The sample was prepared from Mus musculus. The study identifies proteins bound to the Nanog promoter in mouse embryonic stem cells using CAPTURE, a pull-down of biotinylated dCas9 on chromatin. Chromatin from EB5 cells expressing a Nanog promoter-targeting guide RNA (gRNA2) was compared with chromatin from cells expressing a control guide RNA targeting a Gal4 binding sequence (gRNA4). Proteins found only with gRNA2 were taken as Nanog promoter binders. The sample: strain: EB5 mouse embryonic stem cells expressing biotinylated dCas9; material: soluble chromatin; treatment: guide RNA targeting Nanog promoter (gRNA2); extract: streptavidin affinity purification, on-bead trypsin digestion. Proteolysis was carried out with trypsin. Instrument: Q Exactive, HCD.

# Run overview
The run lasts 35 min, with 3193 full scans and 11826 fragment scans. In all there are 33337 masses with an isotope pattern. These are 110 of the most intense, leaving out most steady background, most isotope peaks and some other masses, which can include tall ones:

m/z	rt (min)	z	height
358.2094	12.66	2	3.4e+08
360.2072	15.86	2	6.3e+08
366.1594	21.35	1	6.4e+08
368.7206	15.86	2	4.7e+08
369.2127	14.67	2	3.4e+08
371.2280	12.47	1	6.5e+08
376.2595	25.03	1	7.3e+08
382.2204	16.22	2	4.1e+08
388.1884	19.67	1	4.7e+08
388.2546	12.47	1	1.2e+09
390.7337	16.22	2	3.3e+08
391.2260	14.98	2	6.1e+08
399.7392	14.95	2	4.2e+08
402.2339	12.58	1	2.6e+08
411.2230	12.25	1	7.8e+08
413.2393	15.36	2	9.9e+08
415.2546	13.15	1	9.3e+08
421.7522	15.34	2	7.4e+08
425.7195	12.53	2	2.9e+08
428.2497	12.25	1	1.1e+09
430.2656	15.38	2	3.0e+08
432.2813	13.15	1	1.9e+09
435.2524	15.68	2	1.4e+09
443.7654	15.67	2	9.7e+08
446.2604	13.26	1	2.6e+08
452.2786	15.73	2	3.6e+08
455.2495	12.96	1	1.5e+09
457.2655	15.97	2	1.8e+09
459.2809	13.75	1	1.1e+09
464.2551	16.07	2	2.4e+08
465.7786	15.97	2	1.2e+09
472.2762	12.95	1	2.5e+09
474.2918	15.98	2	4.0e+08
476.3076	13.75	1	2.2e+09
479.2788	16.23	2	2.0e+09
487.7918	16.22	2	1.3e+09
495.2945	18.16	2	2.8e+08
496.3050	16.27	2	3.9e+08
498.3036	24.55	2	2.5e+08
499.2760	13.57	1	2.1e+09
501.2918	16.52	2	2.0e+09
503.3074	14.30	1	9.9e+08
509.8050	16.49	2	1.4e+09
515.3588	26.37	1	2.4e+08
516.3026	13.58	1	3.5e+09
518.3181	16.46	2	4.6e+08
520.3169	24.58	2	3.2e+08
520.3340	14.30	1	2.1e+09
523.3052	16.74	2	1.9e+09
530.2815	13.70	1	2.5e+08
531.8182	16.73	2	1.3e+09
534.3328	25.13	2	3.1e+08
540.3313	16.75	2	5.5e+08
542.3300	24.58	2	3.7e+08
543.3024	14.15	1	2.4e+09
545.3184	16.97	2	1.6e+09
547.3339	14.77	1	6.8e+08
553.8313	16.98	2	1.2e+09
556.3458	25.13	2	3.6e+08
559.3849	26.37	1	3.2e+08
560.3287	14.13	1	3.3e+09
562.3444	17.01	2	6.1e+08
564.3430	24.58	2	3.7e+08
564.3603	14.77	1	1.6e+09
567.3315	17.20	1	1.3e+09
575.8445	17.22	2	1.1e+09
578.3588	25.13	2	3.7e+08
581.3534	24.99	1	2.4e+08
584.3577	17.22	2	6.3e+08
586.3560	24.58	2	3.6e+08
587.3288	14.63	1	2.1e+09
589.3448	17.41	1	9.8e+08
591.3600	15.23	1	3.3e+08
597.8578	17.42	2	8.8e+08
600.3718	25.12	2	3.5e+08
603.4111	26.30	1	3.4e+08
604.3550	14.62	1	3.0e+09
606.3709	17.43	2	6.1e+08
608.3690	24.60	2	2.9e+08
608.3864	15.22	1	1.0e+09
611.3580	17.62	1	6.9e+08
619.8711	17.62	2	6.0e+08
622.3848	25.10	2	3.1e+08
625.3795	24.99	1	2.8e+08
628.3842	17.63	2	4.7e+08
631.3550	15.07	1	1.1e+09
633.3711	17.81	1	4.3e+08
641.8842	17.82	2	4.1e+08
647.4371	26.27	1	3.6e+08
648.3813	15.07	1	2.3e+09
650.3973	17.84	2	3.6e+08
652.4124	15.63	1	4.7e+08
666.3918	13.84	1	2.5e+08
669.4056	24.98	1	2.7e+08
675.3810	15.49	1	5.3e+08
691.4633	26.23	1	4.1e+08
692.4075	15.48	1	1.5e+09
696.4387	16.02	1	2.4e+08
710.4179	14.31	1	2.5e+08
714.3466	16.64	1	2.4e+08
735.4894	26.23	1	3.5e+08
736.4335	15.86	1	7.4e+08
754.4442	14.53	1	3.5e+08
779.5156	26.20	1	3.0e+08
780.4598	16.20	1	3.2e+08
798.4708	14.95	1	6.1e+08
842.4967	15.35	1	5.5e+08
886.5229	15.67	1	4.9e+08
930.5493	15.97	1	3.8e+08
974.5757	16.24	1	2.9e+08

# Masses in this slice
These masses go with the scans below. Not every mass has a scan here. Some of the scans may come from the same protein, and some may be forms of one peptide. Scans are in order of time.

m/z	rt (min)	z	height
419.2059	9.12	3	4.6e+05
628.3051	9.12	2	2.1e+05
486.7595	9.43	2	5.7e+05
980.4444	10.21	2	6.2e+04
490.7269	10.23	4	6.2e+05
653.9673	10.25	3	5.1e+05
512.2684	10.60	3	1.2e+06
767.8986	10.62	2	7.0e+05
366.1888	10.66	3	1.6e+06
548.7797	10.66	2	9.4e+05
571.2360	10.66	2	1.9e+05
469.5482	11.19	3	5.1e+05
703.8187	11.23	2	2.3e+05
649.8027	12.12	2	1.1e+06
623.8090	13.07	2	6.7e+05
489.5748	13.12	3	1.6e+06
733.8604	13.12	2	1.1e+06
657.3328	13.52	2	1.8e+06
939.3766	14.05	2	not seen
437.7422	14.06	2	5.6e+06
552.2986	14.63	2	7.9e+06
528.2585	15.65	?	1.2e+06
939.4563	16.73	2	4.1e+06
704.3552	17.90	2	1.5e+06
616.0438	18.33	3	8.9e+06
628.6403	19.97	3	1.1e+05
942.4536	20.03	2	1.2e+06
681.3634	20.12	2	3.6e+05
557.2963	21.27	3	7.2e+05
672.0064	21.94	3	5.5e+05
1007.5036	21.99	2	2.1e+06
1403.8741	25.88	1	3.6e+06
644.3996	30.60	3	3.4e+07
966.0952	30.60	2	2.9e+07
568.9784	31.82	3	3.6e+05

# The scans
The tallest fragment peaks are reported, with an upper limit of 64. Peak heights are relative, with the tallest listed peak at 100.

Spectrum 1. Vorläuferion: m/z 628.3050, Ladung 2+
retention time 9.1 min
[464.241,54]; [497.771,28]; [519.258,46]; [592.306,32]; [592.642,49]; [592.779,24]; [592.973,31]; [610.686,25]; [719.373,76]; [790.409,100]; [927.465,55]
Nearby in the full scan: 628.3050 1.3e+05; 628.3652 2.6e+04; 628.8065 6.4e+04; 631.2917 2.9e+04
Peptide candidates:
1. AEQHASELQSR | fairly confident, 90%
Source protein: Laminin subunit alpha-1 (Lama1, P19137)
Marked peaks: y6 (719.373) | y7 (790.409) | y8 (927.465) | y8 2+ (464.241) | y10 2+ (592.779) | y9-H2O 2+ (519.258)

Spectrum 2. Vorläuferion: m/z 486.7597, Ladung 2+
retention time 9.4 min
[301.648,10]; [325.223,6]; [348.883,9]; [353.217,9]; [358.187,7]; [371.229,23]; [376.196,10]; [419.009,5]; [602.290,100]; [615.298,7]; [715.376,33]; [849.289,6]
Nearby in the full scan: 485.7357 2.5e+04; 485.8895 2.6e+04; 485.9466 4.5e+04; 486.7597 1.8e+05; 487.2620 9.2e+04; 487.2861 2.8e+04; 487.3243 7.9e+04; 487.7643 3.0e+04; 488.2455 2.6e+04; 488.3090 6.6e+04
Peptide candidates:
1. EKLPESGGR | fairly confident, 90%
Source protein: Laminin subunit alpha-1 (Lama1, P19137)
Marked peaks: y4 (376.196) | y6 (602.290) | y6 2+ (301.648) | y7 (715.376) | y7 2+ (358.187) | b3 (371.229) | b3-H2O (353.217)

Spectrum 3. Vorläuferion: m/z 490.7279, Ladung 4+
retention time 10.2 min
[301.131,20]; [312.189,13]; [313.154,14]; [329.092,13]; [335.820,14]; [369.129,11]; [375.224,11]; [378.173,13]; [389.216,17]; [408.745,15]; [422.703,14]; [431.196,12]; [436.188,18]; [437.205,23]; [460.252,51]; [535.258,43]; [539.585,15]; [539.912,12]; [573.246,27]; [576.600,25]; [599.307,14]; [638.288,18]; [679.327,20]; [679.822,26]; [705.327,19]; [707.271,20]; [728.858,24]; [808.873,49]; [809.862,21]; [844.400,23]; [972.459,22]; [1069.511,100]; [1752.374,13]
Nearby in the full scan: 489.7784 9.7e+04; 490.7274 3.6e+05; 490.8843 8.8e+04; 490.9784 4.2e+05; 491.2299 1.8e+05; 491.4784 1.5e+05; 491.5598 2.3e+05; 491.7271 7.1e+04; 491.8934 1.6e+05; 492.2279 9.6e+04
Peptide candidates:
1. ASGQC[Carbamidomethyl]VC[Carbamidomethyl]KPGATGLHC[Carbamidomethyl]EK | confident, 99%
Source protein: Laminin subunit alpha-1 (Lama1, P19137)
Marked peaks: y3 (436.188) | y4 (573.246) | y7 (844.400) | y7 2+ (422.703) | y9 (972.459) | y10 (1069.511) | y10 2+ (535.258) | y11 2+ (599.307) | y12 2+ (679.327) | y13 2+ (728.858) | y14 2+ (808.873) | y14 3+ (539.585)

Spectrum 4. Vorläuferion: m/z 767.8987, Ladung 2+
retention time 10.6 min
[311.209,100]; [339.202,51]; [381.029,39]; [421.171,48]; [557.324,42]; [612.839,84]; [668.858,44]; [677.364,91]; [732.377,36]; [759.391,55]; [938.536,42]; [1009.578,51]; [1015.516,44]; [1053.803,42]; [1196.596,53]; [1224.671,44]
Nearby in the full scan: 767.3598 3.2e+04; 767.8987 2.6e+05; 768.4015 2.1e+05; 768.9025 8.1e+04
Peptide candidates:
1. APAVGKKASQASQEY | fairly confident, 90%
Source protein: Histone H2AX (H2ax, P27661)
Marked peaks: y11 (1196.596) | y14 2+ (732.377) | b4 (339.202) | b10 (938.536) | b11 (1009.578) | b13 (1224.671) | b13 2+ (612.839) | b14 2+ (677.364) | y3-H2O (421.171) | a4 (311.209) | parent-NH3 2+ (759.391)

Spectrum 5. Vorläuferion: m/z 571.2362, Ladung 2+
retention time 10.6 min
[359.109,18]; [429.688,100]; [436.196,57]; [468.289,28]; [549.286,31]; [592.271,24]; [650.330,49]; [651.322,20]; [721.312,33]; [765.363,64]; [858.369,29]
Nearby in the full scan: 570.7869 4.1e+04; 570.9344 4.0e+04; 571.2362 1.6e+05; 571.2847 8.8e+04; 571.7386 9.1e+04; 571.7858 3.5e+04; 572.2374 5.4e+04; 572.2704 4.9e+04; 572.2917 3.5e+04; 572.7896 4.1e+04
Peptide candidates:
1. ESC[Carbamidomethyl]DTLTC[Carbamidomethyl]R | confident, 99%
Source protein: Transcription intermediary factor 1-beta (Trim28, Q62318)
Marked peaks: y3 (436.196) | y4 (549.286) | y5 (650.330) | y6 (765.363) | b3-H2O (359.109)

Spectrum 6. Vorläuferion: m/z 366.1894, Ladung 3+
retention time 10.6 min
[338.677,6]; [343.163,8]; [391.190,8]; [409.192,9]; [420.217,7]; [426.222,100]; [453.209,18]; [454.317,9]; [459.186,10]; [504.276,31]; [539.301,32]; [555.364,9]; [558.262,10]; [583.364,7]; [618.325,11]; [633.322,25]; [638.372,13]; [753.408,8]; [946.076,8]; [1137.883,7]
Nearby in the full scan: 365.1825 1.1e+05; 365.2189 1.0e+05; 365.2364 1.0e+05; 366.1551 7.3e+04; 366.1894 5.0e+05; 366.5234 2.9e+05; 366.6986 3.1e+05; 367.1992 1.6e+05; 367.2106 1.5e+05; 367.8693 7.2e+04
Peptide candidates:
1. SQQDVLGGHR | fairly confident, 90%
Source protein: Laminin subunit alpha-1 (Lama1, P19137)
Marked peaks: y4 (426.222) | y5 (539.301) | y6 (638.372) | y7 (753.408) | b4 (459.186) | b5 (558.262) | y4-NH3 (409.192) | b9-NH3 2+ (453.209) | int(QDV) (343.163)

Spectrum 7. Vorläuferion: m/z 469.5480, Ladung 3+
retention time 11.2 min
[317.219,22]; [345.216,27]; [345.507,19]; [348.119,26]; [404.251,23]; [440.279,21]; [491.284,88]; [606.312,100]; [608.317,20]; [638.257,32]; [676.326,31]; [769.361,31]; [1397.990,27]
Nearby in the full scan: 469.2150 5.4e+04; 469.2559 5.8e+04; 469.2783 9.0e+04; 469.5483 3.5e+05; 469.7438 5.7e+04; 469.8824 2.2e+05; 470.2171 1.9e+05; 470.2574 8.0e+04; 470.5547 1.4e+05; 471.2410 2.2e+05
Peptide candidates:
1. AKDC[Carbamidomethyl]YYDSSVAK | fairly confident, 90%
Source protein: Laminin subunit alpha-1 (Lama1, P19137)
Marked peaks: y3 (317.219) | y4 (404.251) | y5 (491.284) | y6 (606.312) | b5 (638.257)

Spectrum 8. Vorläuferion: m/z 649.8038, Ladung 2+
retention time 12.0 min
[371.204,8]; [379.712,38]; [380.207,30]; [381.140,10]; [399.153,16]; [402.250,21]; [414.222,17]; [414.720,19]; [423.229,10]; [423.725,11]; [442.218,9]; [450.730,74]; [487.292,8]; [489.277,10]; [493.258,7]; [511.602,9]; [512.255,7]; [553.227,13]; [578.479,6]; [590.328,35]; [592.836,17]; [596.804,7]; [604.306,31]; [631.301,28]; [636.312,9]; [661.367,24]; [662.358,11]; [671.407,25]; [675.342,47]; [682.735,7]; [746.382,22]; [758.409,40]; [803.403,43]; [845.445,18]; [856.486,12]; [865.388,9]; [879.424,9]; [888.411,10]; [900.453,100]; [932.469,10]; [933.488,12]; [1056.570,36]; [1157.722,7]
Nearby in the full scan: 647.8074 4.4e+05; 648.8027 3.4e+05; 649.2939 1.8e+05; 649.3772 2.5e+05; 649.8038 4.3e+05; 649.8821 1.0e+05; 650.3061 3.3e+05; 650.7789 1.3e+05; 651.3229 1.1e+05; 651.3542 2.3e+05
Peptide candidates:
1. [Gln->pyro-Glu]-QGETPGAASDLNR | confident, 99%
Source protein: Laminin subunit alpha-1 (Lama1, P19137)
Marked peaks: y3 (402.250) | y5 (604.306) | y6 (675.342) | y7 (746.382) | y8 (803.403) | y9 (900.453) | y9 2+ (450.730) | b4 (399.153) | b6 (553.227) | y9-NH3 2+ (442.218) | b4-H2O (381.140)

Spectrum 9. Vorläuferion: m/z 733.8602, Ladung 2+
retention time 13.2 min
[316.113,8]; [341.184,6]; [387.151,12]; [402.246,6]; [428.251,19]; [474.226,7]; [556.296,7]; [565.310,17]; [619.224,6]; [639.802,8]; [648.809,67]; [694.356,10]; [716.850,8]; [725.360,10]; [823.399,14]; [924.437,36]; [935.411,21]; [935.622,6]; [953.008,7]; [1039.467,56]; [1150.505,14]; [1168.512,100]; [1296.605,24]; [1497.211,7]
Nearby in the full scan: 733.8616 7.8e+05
Peptide candidates:
1. GIKEDTEEYNLR | confident, 99%
Source protein: Heterogeneous nuclear ribonucleoprotein A3 (Hnrnpa3, Q8BG05)
Marked peaks: y3 (402.246) | y4 (565.310) | y5 (694.356) | y6 (823.399) | y7 (924.437) | y8 (1039.467) | y9 (1168.512) | y10 (1296.605) | y10 2+ (648.809) | b4 (428.251) | y9-H2O (1150.505) | y10-H2O 2+ (639.802)

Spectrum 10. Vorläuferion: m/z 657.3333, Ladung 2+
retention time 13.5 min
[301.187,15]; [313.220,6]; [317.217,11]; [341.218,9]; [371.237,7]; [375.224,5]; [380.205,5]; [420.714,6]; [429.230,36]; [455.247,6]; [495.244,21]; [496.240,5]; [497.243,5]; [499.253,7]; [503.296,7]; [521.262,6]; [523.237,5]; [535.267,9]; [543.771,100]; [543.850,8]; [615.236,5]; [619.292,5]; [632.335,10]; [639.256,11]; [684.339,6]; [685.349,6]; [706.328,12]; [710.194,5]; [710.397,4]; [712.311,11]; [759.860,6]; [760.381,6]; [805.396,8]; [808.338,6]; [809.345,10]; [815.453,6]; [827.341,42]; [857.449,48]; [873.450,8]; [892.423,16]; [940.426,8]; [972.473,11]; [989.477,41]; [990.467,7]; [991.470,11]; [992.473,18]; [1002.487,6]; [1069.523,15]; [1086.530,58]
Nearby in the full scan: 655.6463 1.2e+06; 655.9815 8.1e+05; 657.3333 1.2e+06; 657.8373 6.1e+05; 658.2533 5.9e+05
Peptide candidates:
1. NIPPSVSEDDLK | confident, 99%
Source protein: Polypyrimidine tract-binding protein 1 (Ptbp1, P17225)
Marked peaks: y3 (375.224) | y5 (619.292) | y6 (706.328) | y7 (805.396) | y8 (892.423) | y9 (989.477) | y9 2+ (495.244) | y10 (1086.530) | y10 2+ (543.771)

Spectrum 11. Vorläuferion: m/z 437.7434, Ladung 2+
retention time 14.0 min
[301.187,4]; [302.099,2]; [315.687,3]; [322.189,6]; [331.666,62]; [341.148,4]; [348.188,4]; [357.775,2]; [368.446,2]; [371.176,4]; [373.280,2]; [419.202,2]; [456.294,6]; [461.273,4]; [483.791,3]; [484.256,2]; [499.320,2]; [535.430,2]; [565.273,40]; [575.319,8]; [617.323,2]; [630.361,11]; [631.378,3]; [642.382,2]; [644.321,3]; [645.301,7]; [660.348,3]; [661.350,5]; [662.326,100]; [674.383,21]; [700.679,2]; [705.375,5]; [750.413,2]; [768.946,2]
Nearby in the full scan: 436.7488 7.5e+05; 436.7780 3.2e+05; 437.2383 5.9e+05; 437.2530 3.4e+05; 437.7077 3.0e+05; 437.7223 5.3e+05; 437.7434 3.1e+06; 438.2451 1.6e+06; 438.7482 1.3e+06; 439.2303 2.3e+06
Peptide candidates:
1. LVPENFR | leaning, 80%
2. another sequence or form | doubtful, 20%
Source protein: Laminin subunit alpha-1 (Lama1, P19137) (or a close relative), if the peptide is right
Marked peaks: y2 (322.189) | y4 (565.273) | y5 (662.326) | y5 2+ (331.666) | y3-NH3 (419.202) | y5-H2O (644.321) | y5-NH3 (645.301) | int(PEN) (341.148)

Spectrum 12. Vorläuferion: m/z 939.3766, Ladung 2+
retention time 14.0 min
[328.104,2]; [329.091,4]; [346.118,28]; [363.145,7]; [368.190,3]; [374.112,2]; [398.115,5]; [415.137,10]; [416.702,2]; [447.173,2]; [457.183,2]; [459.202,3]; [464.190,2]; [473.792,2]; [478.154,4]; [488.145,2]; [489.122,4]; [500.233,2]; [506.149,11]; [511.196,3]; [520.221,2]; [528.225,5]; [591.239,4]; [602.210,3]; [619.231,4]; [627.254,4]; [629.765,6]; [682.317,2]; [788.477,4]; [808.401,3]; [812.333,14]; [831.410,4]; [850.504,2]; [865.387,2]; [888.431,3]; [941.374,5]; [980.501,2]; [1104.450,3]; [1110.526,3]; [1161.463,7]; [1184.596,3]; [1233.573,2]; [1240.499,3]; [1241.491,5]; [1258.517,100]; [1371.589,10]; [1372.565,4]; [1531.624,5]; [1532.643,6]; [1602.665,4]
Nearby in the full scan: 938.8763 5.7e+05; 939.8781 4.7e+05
Peptide candidates:
1. C[Carbamidomethyl]NAC[Carbamidomethyl]LPGYEGQYC[Carbamidomethyl]ER selected as M+1 | confident, 99%
Source protein: Laminin subunit alpha-1 (Lama1, P19137)
Marked peaks: y3 (464.190) | y4 (627.254) | y6 (812.333) | y7 (941.374) | y8 (1104.450) | y9 (1161.463) | y10 (1258.517) | y10 2+ (629.765) | y11 (1371.589) | y12 (1531.624) | y13 (1602.665) | b3 (346.118) | b4 (506.149) | b5 (619.231) | y3-NH3 (447.173) | y10-H2O (1240.499) | y10-NH3 (1241.491) | b3-H2O (328.104) | b3-NH3 (329.091) | b4-H2O (488.145) | b4-NH3 (489.122) | b5-NH3 (602.210) | a4 (478.154) | a5 (591.239) | int(NAC[Carbamidomethyl]L) (459.202)

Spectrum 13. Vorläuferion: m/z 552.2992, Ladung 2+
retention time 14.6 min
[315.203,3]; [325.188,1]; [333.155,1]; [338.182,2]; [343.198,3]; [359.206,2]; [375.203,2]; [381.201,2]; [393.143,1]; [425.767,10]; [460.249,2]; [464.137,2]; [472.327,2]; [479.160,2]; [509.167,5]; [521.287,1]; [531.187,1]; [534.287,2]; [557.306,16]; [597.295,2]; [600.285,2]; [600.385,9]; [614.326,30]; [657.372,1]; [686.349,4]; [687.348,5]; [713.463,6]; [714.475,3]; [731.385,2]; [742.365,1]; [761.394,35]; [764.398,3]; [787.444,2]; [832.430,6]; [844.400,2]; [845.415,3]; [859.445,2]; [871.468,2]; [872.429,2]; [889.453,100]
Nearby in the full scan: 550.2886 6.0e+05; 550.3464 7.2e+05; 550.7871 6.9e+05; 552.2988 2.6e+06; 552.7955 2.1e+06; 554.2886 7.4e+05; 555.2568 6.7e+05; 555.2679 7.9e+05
Peptide candidates:
1. TIGAFGPTSPR | confident, 99%
Source protein: L-threonine 3-dehydrogenase, mitochondrial (Tdh, Q8K3F7)
Marked peaks: y3 (359.206) | y4 (460.249) | y5 (557.306) | y6 (614.326) | y7 (761.394) | y7 2+ (381.201) | y9 (889.453) | b4 (343.198) | y6-NH3 (597.295) | y9-NH3 (872.429) | b4-H2O (325.188) | a4 (315.203) | int(GAFG) (333.155)

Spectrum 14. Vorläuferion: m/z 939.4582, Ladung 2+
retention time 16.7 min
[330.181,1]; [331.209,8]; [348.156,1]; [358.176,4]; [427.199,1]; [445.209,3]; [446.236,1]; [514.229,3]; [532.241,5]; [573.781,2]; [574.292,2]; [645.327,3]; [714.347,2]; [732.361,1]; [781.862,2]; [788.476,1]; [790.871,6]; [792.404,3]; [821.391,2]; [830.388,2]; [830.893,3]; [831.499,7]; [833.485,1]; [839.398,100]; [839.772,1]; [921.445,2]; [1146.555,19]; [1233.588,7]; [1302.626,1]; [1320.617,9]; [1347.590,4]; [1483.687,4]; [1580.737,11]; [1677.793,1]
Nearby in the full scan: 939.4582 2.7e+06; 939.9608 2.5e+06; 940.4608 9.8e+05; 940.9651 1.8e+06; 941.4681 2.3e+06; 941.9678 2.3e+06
Peptide candidates:
1. LSPPYSSPQEFAQDVGR | confident, 99%
Source protein: Transcription intermediary factor 1-beta (Trim28, Q62318)
Marked peaks: y3 (331.209) | y4 (446.236) | y5 (574.292) | y7 (792.404) | y8 (921.445) | y10 (1146.555) | y10 2+ (573.781) | y12 (1320.617) | y13 (1483.687) | y14 (1580.737) | y14 2+ (790.871) | y15 (1677.793) | y15 2+ (839.398) | b6 (645.327) | b7 (732.361) | b11 (1233.588) | y14-H2O 2+ (781.862) | y15-H2O 2+ (830.388) | y15-NH3 2+ (830.893) | b7-H2O (714.347) | int(PYS) (348.156) | int(PPY) (358.176) | int(SPPY) (445.209) | int(PPYSS) (532.241)

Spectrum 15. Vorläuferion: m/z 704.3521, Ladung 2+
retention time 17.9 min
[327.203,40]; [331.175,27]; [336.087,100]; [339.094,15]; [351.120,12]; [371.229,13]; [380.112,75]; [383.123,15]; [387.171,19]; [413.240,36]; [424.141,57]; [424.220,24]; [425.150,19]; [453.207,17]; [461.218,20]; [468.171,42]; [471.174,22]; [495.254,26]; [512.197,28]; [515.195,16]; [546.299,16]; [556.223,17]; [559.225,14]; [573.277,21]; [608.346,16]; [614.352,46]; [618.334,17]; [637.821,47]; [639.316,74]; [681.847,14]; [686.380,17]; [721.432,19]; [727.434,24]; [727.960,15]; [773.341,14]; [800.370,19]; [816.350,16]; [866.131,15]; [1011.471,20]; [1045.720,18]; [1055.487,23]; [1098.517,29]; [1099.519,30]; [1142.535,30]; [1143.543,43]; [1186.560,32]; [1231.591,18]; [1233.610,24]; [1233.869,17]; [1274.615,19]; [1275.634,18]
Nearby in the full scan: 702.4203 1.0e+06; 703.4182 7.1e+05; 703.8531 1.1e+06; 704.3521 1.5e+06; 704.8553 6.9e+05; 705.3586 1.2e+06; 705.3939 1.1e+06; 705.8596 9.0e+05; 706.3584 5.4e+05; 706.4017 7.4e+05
Peptide candidates:
1. [Gln->pyro-Glu]-QFQGDQLLAYGGK | fairly confident, 90%
Source protein: Laminin subunit alpha-1 (Lama1, P19137)
Marked peaks: y4 (424.220) | y5 (495.254) | y6 (608.346) | y7 (721.432) | b3 (387.171) | b5 (559.225) | b7 (800.370) | b11-H2O (1186.560)

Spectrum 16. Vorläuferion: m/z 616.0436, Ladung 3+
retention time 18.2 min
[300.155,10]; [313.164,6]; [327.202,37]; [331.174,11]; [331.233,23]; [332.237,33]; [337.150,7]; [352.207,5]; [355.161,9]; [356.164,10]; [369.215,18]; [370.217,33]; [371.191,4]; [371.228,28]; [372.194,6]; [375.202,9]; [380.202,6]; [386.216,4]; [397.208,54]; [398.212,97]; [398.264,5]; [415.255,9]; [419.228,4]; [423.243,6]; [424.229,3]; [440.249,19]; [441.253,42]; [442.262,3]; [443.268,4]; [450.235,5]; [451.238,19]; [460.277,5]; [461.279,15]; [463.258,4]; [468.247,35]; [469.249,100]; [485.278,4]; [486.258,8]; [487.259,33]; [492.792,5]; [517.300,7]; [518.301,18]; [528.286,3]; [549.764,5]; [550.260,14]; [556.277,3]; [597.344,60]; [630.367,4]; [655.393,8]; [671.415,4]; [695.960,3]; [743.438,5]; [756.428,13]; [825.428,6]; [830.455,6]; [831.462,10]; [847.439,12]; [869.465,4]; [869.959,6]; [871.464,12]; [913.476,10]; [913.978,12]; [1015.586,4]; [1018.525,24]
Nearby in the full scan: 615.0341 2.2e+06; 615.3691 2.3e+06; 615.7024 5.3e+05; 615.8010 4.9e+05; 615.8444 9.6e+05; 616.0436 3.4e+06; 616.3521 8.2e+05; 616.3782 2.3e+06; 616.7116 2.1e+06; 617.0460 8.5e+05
Peptide candidates: unassigned

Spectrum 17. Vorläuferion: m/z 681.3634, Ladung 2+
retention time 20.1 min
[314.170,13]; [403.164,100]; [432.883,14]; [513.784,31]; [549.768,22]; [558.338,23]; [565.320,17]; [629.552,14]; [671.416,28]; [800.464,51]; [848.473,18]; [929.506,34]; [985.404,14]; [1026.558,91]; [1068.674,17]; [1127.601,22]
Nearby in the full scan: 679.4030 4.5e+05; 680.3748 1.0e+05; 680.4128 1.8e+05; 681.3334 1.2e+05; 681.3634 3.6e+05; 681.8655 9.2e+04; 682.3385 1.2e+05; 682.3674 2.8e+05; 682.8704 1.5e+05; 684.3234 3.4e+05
Peptide candidates:
1. SFTPEELAQALR | confident, 99%
Source protein: L-threonine 3-dehydrogenase, mitochondrial (Tdh, Q8K3F7)
Marked peaks: y5 (558.338) | y6 (671.416) | y7 (800.464) | y8 (929.506) | y9 (1026.558) | y9 2+ (513.784) | y10 (1127.601) | int(ELA) (314.170)

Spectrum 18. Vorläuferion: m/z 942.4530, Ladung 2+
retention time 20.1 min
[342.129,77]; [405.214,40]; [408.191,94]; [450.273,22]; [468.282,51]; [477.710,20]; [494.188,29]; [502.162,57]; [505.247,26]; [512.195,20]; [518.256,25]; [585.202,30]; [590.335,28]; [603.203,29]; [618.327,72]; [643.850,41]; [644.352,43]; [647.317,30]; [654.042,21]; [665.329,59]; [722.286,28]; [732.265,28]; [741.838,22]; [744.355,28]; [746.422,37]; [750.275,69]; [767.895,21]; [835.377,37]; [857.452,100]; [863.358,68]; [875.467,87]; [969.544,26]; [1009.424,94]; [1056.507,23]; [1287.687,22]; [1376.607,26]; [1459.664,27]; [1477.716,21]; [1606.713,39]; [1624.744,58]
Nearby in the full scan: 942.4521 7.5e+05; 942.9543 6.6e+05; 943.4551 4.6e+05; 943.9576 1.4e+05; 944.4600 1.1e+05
Peptide candidates:
1. EKPYFPIPEDC[Carbamidomethyl]TFIQ | fairly confident, 90%
Source protein: Heterogeneous nuclear ribonucleoprotein U (Hnrnpu, Q8VEK3)
Marked peaks: y8 (1009.424) | b4 (518.256) | b5 (665.329) | b7 (875.467) | b11 (1376.607) | b13 (1624.744) | b5-H2O (647.317) | b7-H2O (857.452) | b12-H2O (1459.664) | b13-H2O (1606.713) | int(PED) (342.129) | int(PYF) (408.191) | int(PEDC[Carbamidomethyl]) (502.162) | int(PEDC[Carbamidomethyl]T) (603.203) | int(PYFPI) (618.327) | int(PEDC[Carbamidomethyl]TF) (750.275)

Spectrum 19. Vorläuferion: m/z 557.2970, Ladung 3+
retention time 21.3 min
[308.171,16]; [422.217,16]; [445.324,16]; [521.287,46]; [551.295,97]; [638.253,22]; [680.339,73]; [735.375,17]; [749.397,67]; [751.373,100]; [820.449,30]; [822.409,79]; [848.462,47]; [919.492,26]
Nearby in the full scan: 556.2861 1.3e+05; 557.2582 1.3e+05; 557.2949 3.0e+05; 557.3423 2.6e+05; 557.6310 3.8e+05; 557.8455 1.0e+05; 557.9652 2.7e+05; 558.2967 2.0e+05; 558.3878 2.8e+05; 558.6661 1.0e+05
Peptide candidates:
1. GLHNVLDVAAEYNVR | confident, 99%
Source protein: L-threonine 3-dehydrogenase, mitochondrial (Tdh, Q8K3F7)
Marked peaks: y4 (551.295) | y5 (680.339) | y6 (751.373) | y7 (822.409) | b3 (308.171) | b4 (422.217) | b5 (521.287) | b7 (749.397) | b8 (848.462) | b9 (919.492)

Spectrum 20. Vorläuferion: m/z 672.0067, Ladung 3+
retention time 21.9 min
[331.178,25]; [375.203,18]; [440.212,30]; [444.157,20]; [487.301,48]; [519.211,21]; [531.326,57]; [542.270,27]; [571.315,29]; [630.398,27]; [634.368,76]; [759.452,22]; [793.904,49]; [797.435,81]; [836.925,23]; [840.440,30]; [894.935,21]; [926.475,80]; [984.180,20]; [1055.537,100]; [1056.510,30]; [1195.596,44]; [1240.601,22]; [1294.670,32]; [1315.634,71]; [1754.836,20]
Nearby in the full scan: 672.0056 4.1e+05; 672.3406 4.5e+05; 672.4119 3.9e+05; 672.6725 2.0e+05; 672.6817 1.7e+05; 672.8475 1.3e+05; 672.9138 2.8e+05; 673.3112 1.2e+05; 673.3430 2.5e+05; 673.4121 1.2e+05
Peptide candidates:
1. AEGLSLQPYEEYFNVVR | fairly confident, 90%
Source protein: Laminin subunit alpha-1 (Lama1, P19137)
Marked peaks: y4 (487.301) | y5 (634.368) | y6 (797.435) | y7 (926.475) | y10 (1315.634) | b6 (571.315) | b5-H2O (440.212) | int(PYEE) (519.211)

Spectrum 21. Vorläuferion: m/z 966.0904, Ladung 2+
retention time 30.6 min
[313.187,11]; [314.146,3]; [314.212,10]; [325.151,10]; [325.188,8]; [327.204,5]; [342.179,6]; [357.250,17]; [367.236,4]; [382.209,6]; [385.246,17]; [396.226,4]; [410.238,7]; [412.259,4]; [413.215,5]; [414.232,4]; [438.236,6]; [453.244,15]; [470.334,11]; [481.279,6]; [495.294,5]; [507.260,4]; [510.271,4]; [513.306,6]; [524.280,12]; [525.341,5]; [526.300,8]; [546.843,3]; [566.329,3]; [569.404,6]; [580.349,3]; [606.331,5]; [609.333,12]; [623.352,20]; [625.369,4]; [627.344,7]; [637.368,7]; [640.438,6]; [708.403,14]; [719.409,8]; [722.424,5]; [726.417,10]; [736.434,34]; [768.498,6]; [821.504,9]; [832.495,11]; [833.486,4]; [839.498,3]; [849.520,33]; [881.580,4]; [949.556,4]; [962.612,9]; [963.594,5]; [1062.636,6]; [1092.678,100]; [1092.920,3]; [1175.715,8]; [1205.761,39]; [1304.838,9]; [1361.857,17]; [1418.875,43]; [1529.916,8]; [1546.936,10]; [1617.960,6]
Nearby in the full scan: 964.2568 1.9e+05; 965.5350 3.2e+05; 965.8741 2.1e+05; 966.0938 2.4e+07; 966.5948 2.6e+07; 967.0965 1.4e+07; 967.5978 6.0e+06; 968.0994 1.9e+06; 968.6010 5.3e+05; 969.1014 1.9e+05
Peptide candidates:
1. VTIAQGGVLPNIQAVLLPK | confident, 99%
Source protein: Histone H2AX (H2ax, P27661) (or a close relative)
Marked peaks: y3 (357.250) | y4 (470.334) | y5 (569.404) | y6 (640.438) | y7 (768.498) | y8 (881.580) | y10 (1092.678) | y10 2+ (546.843) | y11 (1205.761) | y12 (1304.838) | y13 (1361.857) | y14 (1418.875) | y15 (1546.936) | y16 (1617.960) | b3 (314.212) | b4 (385.246) | b5 (513.306) | b7 (627.344) | b8 (726.417) | b9 (839.498) | y15-NH3 (1529.916) | b4-H2O (367.236) | b5-H2O (495.294) | b7-H2O (609.333) | b8-H2O (708.403) | int(IAQ) (313.187) | int(AQGG) (314.146) | int(LPN) (325.188) | int(GGVL) (327.204) | int(QGGV) (342.179) | int(IQAV) (412.259) | int(TIAQ) (414.232) | int(PNIQ) (453.244) | int(PNIQA) (524.280) | int(PNIQAV) (623.352)

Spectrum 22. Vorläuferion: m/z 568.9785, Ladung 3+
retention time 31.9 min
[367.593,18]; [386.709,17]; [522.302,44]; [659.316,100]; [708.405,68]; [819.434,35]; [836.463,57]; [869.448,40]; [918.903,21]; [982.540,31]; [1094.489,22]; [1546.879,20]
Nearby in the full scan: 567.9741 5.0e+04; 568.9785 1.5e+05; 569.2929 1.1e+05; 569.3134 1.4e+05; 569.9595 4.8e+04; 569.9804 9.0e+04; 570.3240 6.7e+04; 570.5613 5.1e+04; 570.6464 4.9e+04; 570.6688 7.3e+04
Peptide candidates:
1. KGC[Carbamidomethyl]ALEPIQSVSFLR | fairly confident, 90%
Source protein: Laminin subunit alpha-1 (Lama1, P19137)
Marked peaks: y4 (522.302) | y6 (708.405) | y7 (836.463) | b6 (659.316) | b8 (869.448) | y7-NH3 (819.434)

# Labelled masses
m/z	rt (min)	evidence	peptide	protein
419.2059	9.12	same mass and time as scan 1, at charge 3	AEQHASELQSR	Lama1
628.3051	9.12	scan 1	AEQHASELQSR	Lama1
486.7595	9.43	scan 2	EKLPESGGR	Lama1
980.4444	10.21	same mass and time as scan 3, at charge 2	ASGQC[Carbamidomethyl]VC[Carbamidomethyl]KPGATGLHC[Carbamidomethyl]EK	Lama1
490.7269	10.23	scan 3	ASGQC[Carbamidomethyl]VC[Carbamidomethyl]KPGATGLHC[Carbamidomethyl]EK	Lama1
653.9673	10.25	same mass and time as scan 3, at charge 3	ASGQC[Carbamidomethyl]VC[Carbamidomethyl]KPGATGLHC[Carbamidomethyl]EK	Lama1
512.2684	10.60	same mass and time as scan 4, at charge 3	APAVGKKASQASQEY	H2ax
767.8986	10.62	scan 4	APAVGKKASQASQEY	H2ax
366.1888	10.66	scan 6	SQQDVLGGHR	Lama1
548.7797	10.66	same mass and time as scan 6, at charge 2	SQQDVLGGHR	Lama1
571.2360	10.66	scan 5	ESC[Carbamidomethyl]DTLTC[Carbamidomethyl]R	Trim28
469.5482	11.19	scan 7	AKDC[Carbamidomethyl]YYDSSVAK	Lama1
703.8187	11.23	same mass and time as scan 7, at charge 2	AKDC[Carbamidomethyl]YYDSSVAK	Lama1
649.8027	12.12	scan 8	[Gln->pyro-Glu]-QGETPGAASDLNR	Lama1
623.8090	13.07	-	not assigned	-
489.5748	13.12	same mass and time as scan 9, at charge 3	GIKEDTEEYNLR	Hnrnpa3
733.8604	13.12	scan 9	GIKEDTEEYNLR	Hnrnpa3
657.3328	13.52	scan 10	NIPPSVSEDDLK	Ptbp1
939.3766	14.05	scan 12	C[Carbamidomethyl]NAC[Carbamidomethyl]LPGYEGQYC[Carbamidomethyl]ER selected as M+1	Lama1
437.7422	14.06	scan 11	LVPENFR (uncertain)	Lama1 (or a close relative), if the peptide is right
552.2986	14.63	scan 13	TIGAFGPTSPR	Tdh
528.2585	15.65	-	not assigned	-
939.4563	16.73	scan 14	LSPPYSSPQEFAQDVGR	Trim28
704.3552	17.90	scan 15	[Gln->pyro-Glu]-QFQGDQLLAYGGK	Lama1
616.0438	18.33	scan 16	not assigned	-
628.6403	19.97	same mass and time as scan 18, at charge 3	EKPYFPIPEDC[Carbamidomethyl]TFIQ	Hnrnpu
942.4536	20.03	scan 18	EKPYFPIPEDC[Carbamidomethyl]TFIQ	Hnrnpu
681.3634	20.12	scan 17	SFTPEELAQALR	Tdh
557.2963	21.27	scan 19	GLHNVLDVAAEYNVR	Tdh
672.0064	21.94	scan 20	AEGLSLQPYEEYFNVVR	Lama1
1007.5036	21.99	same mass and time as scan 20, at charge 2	AEGLSLQPYEEYFNVVR	Lama1
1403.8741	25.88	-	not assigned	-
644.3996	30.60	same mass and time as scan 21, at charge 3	VTIAQGGVLPNIQAVLLPK	H2ax (or a close relative)
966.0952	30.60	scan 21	VTIAQGGVLPNIQAVLLPK	H2ax (or a close relative)
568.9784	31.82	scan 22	KGC[Carbamidomethyl]ALEPIQSVSFLR	Lama1

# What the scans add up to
- Scans 1, 2, 3, 6, 7, 8, 12, 15, 20 and 22: 10 peptides of Laminin subunit alpha-1 (Lama1, P19137). These scans cover residues 340-351, 548-557, 630-646, 1231-1243, 1390-1398, 1483-1497, 1531-1548, 1878-1888, 2423-2435 and 2486-2500 of its 3083 residues. Scan 11 may belong here too.
- Scans 4 and 21: 2 peptides of Histone H2AX (H2ax, P27661). These scans cover residues 101-119 and 129-143 of its 143 residues. 1 of the peptides could also come from a close relative.
- Scans 5 and 14: 2 peptides of Transcription intermediary factor 1-beta (Trim28, Q62318). These scans cover residues 223-231 and 751-767 of its 834 residues.
- Scans 13, 17 and 19: 3 peptides of L-threonine 3-dehydrogenase, mitochondrial (Tdh, Q8K3F7). These scans cover residues 150-164, 170-180 and 297-308 of its 373 residues.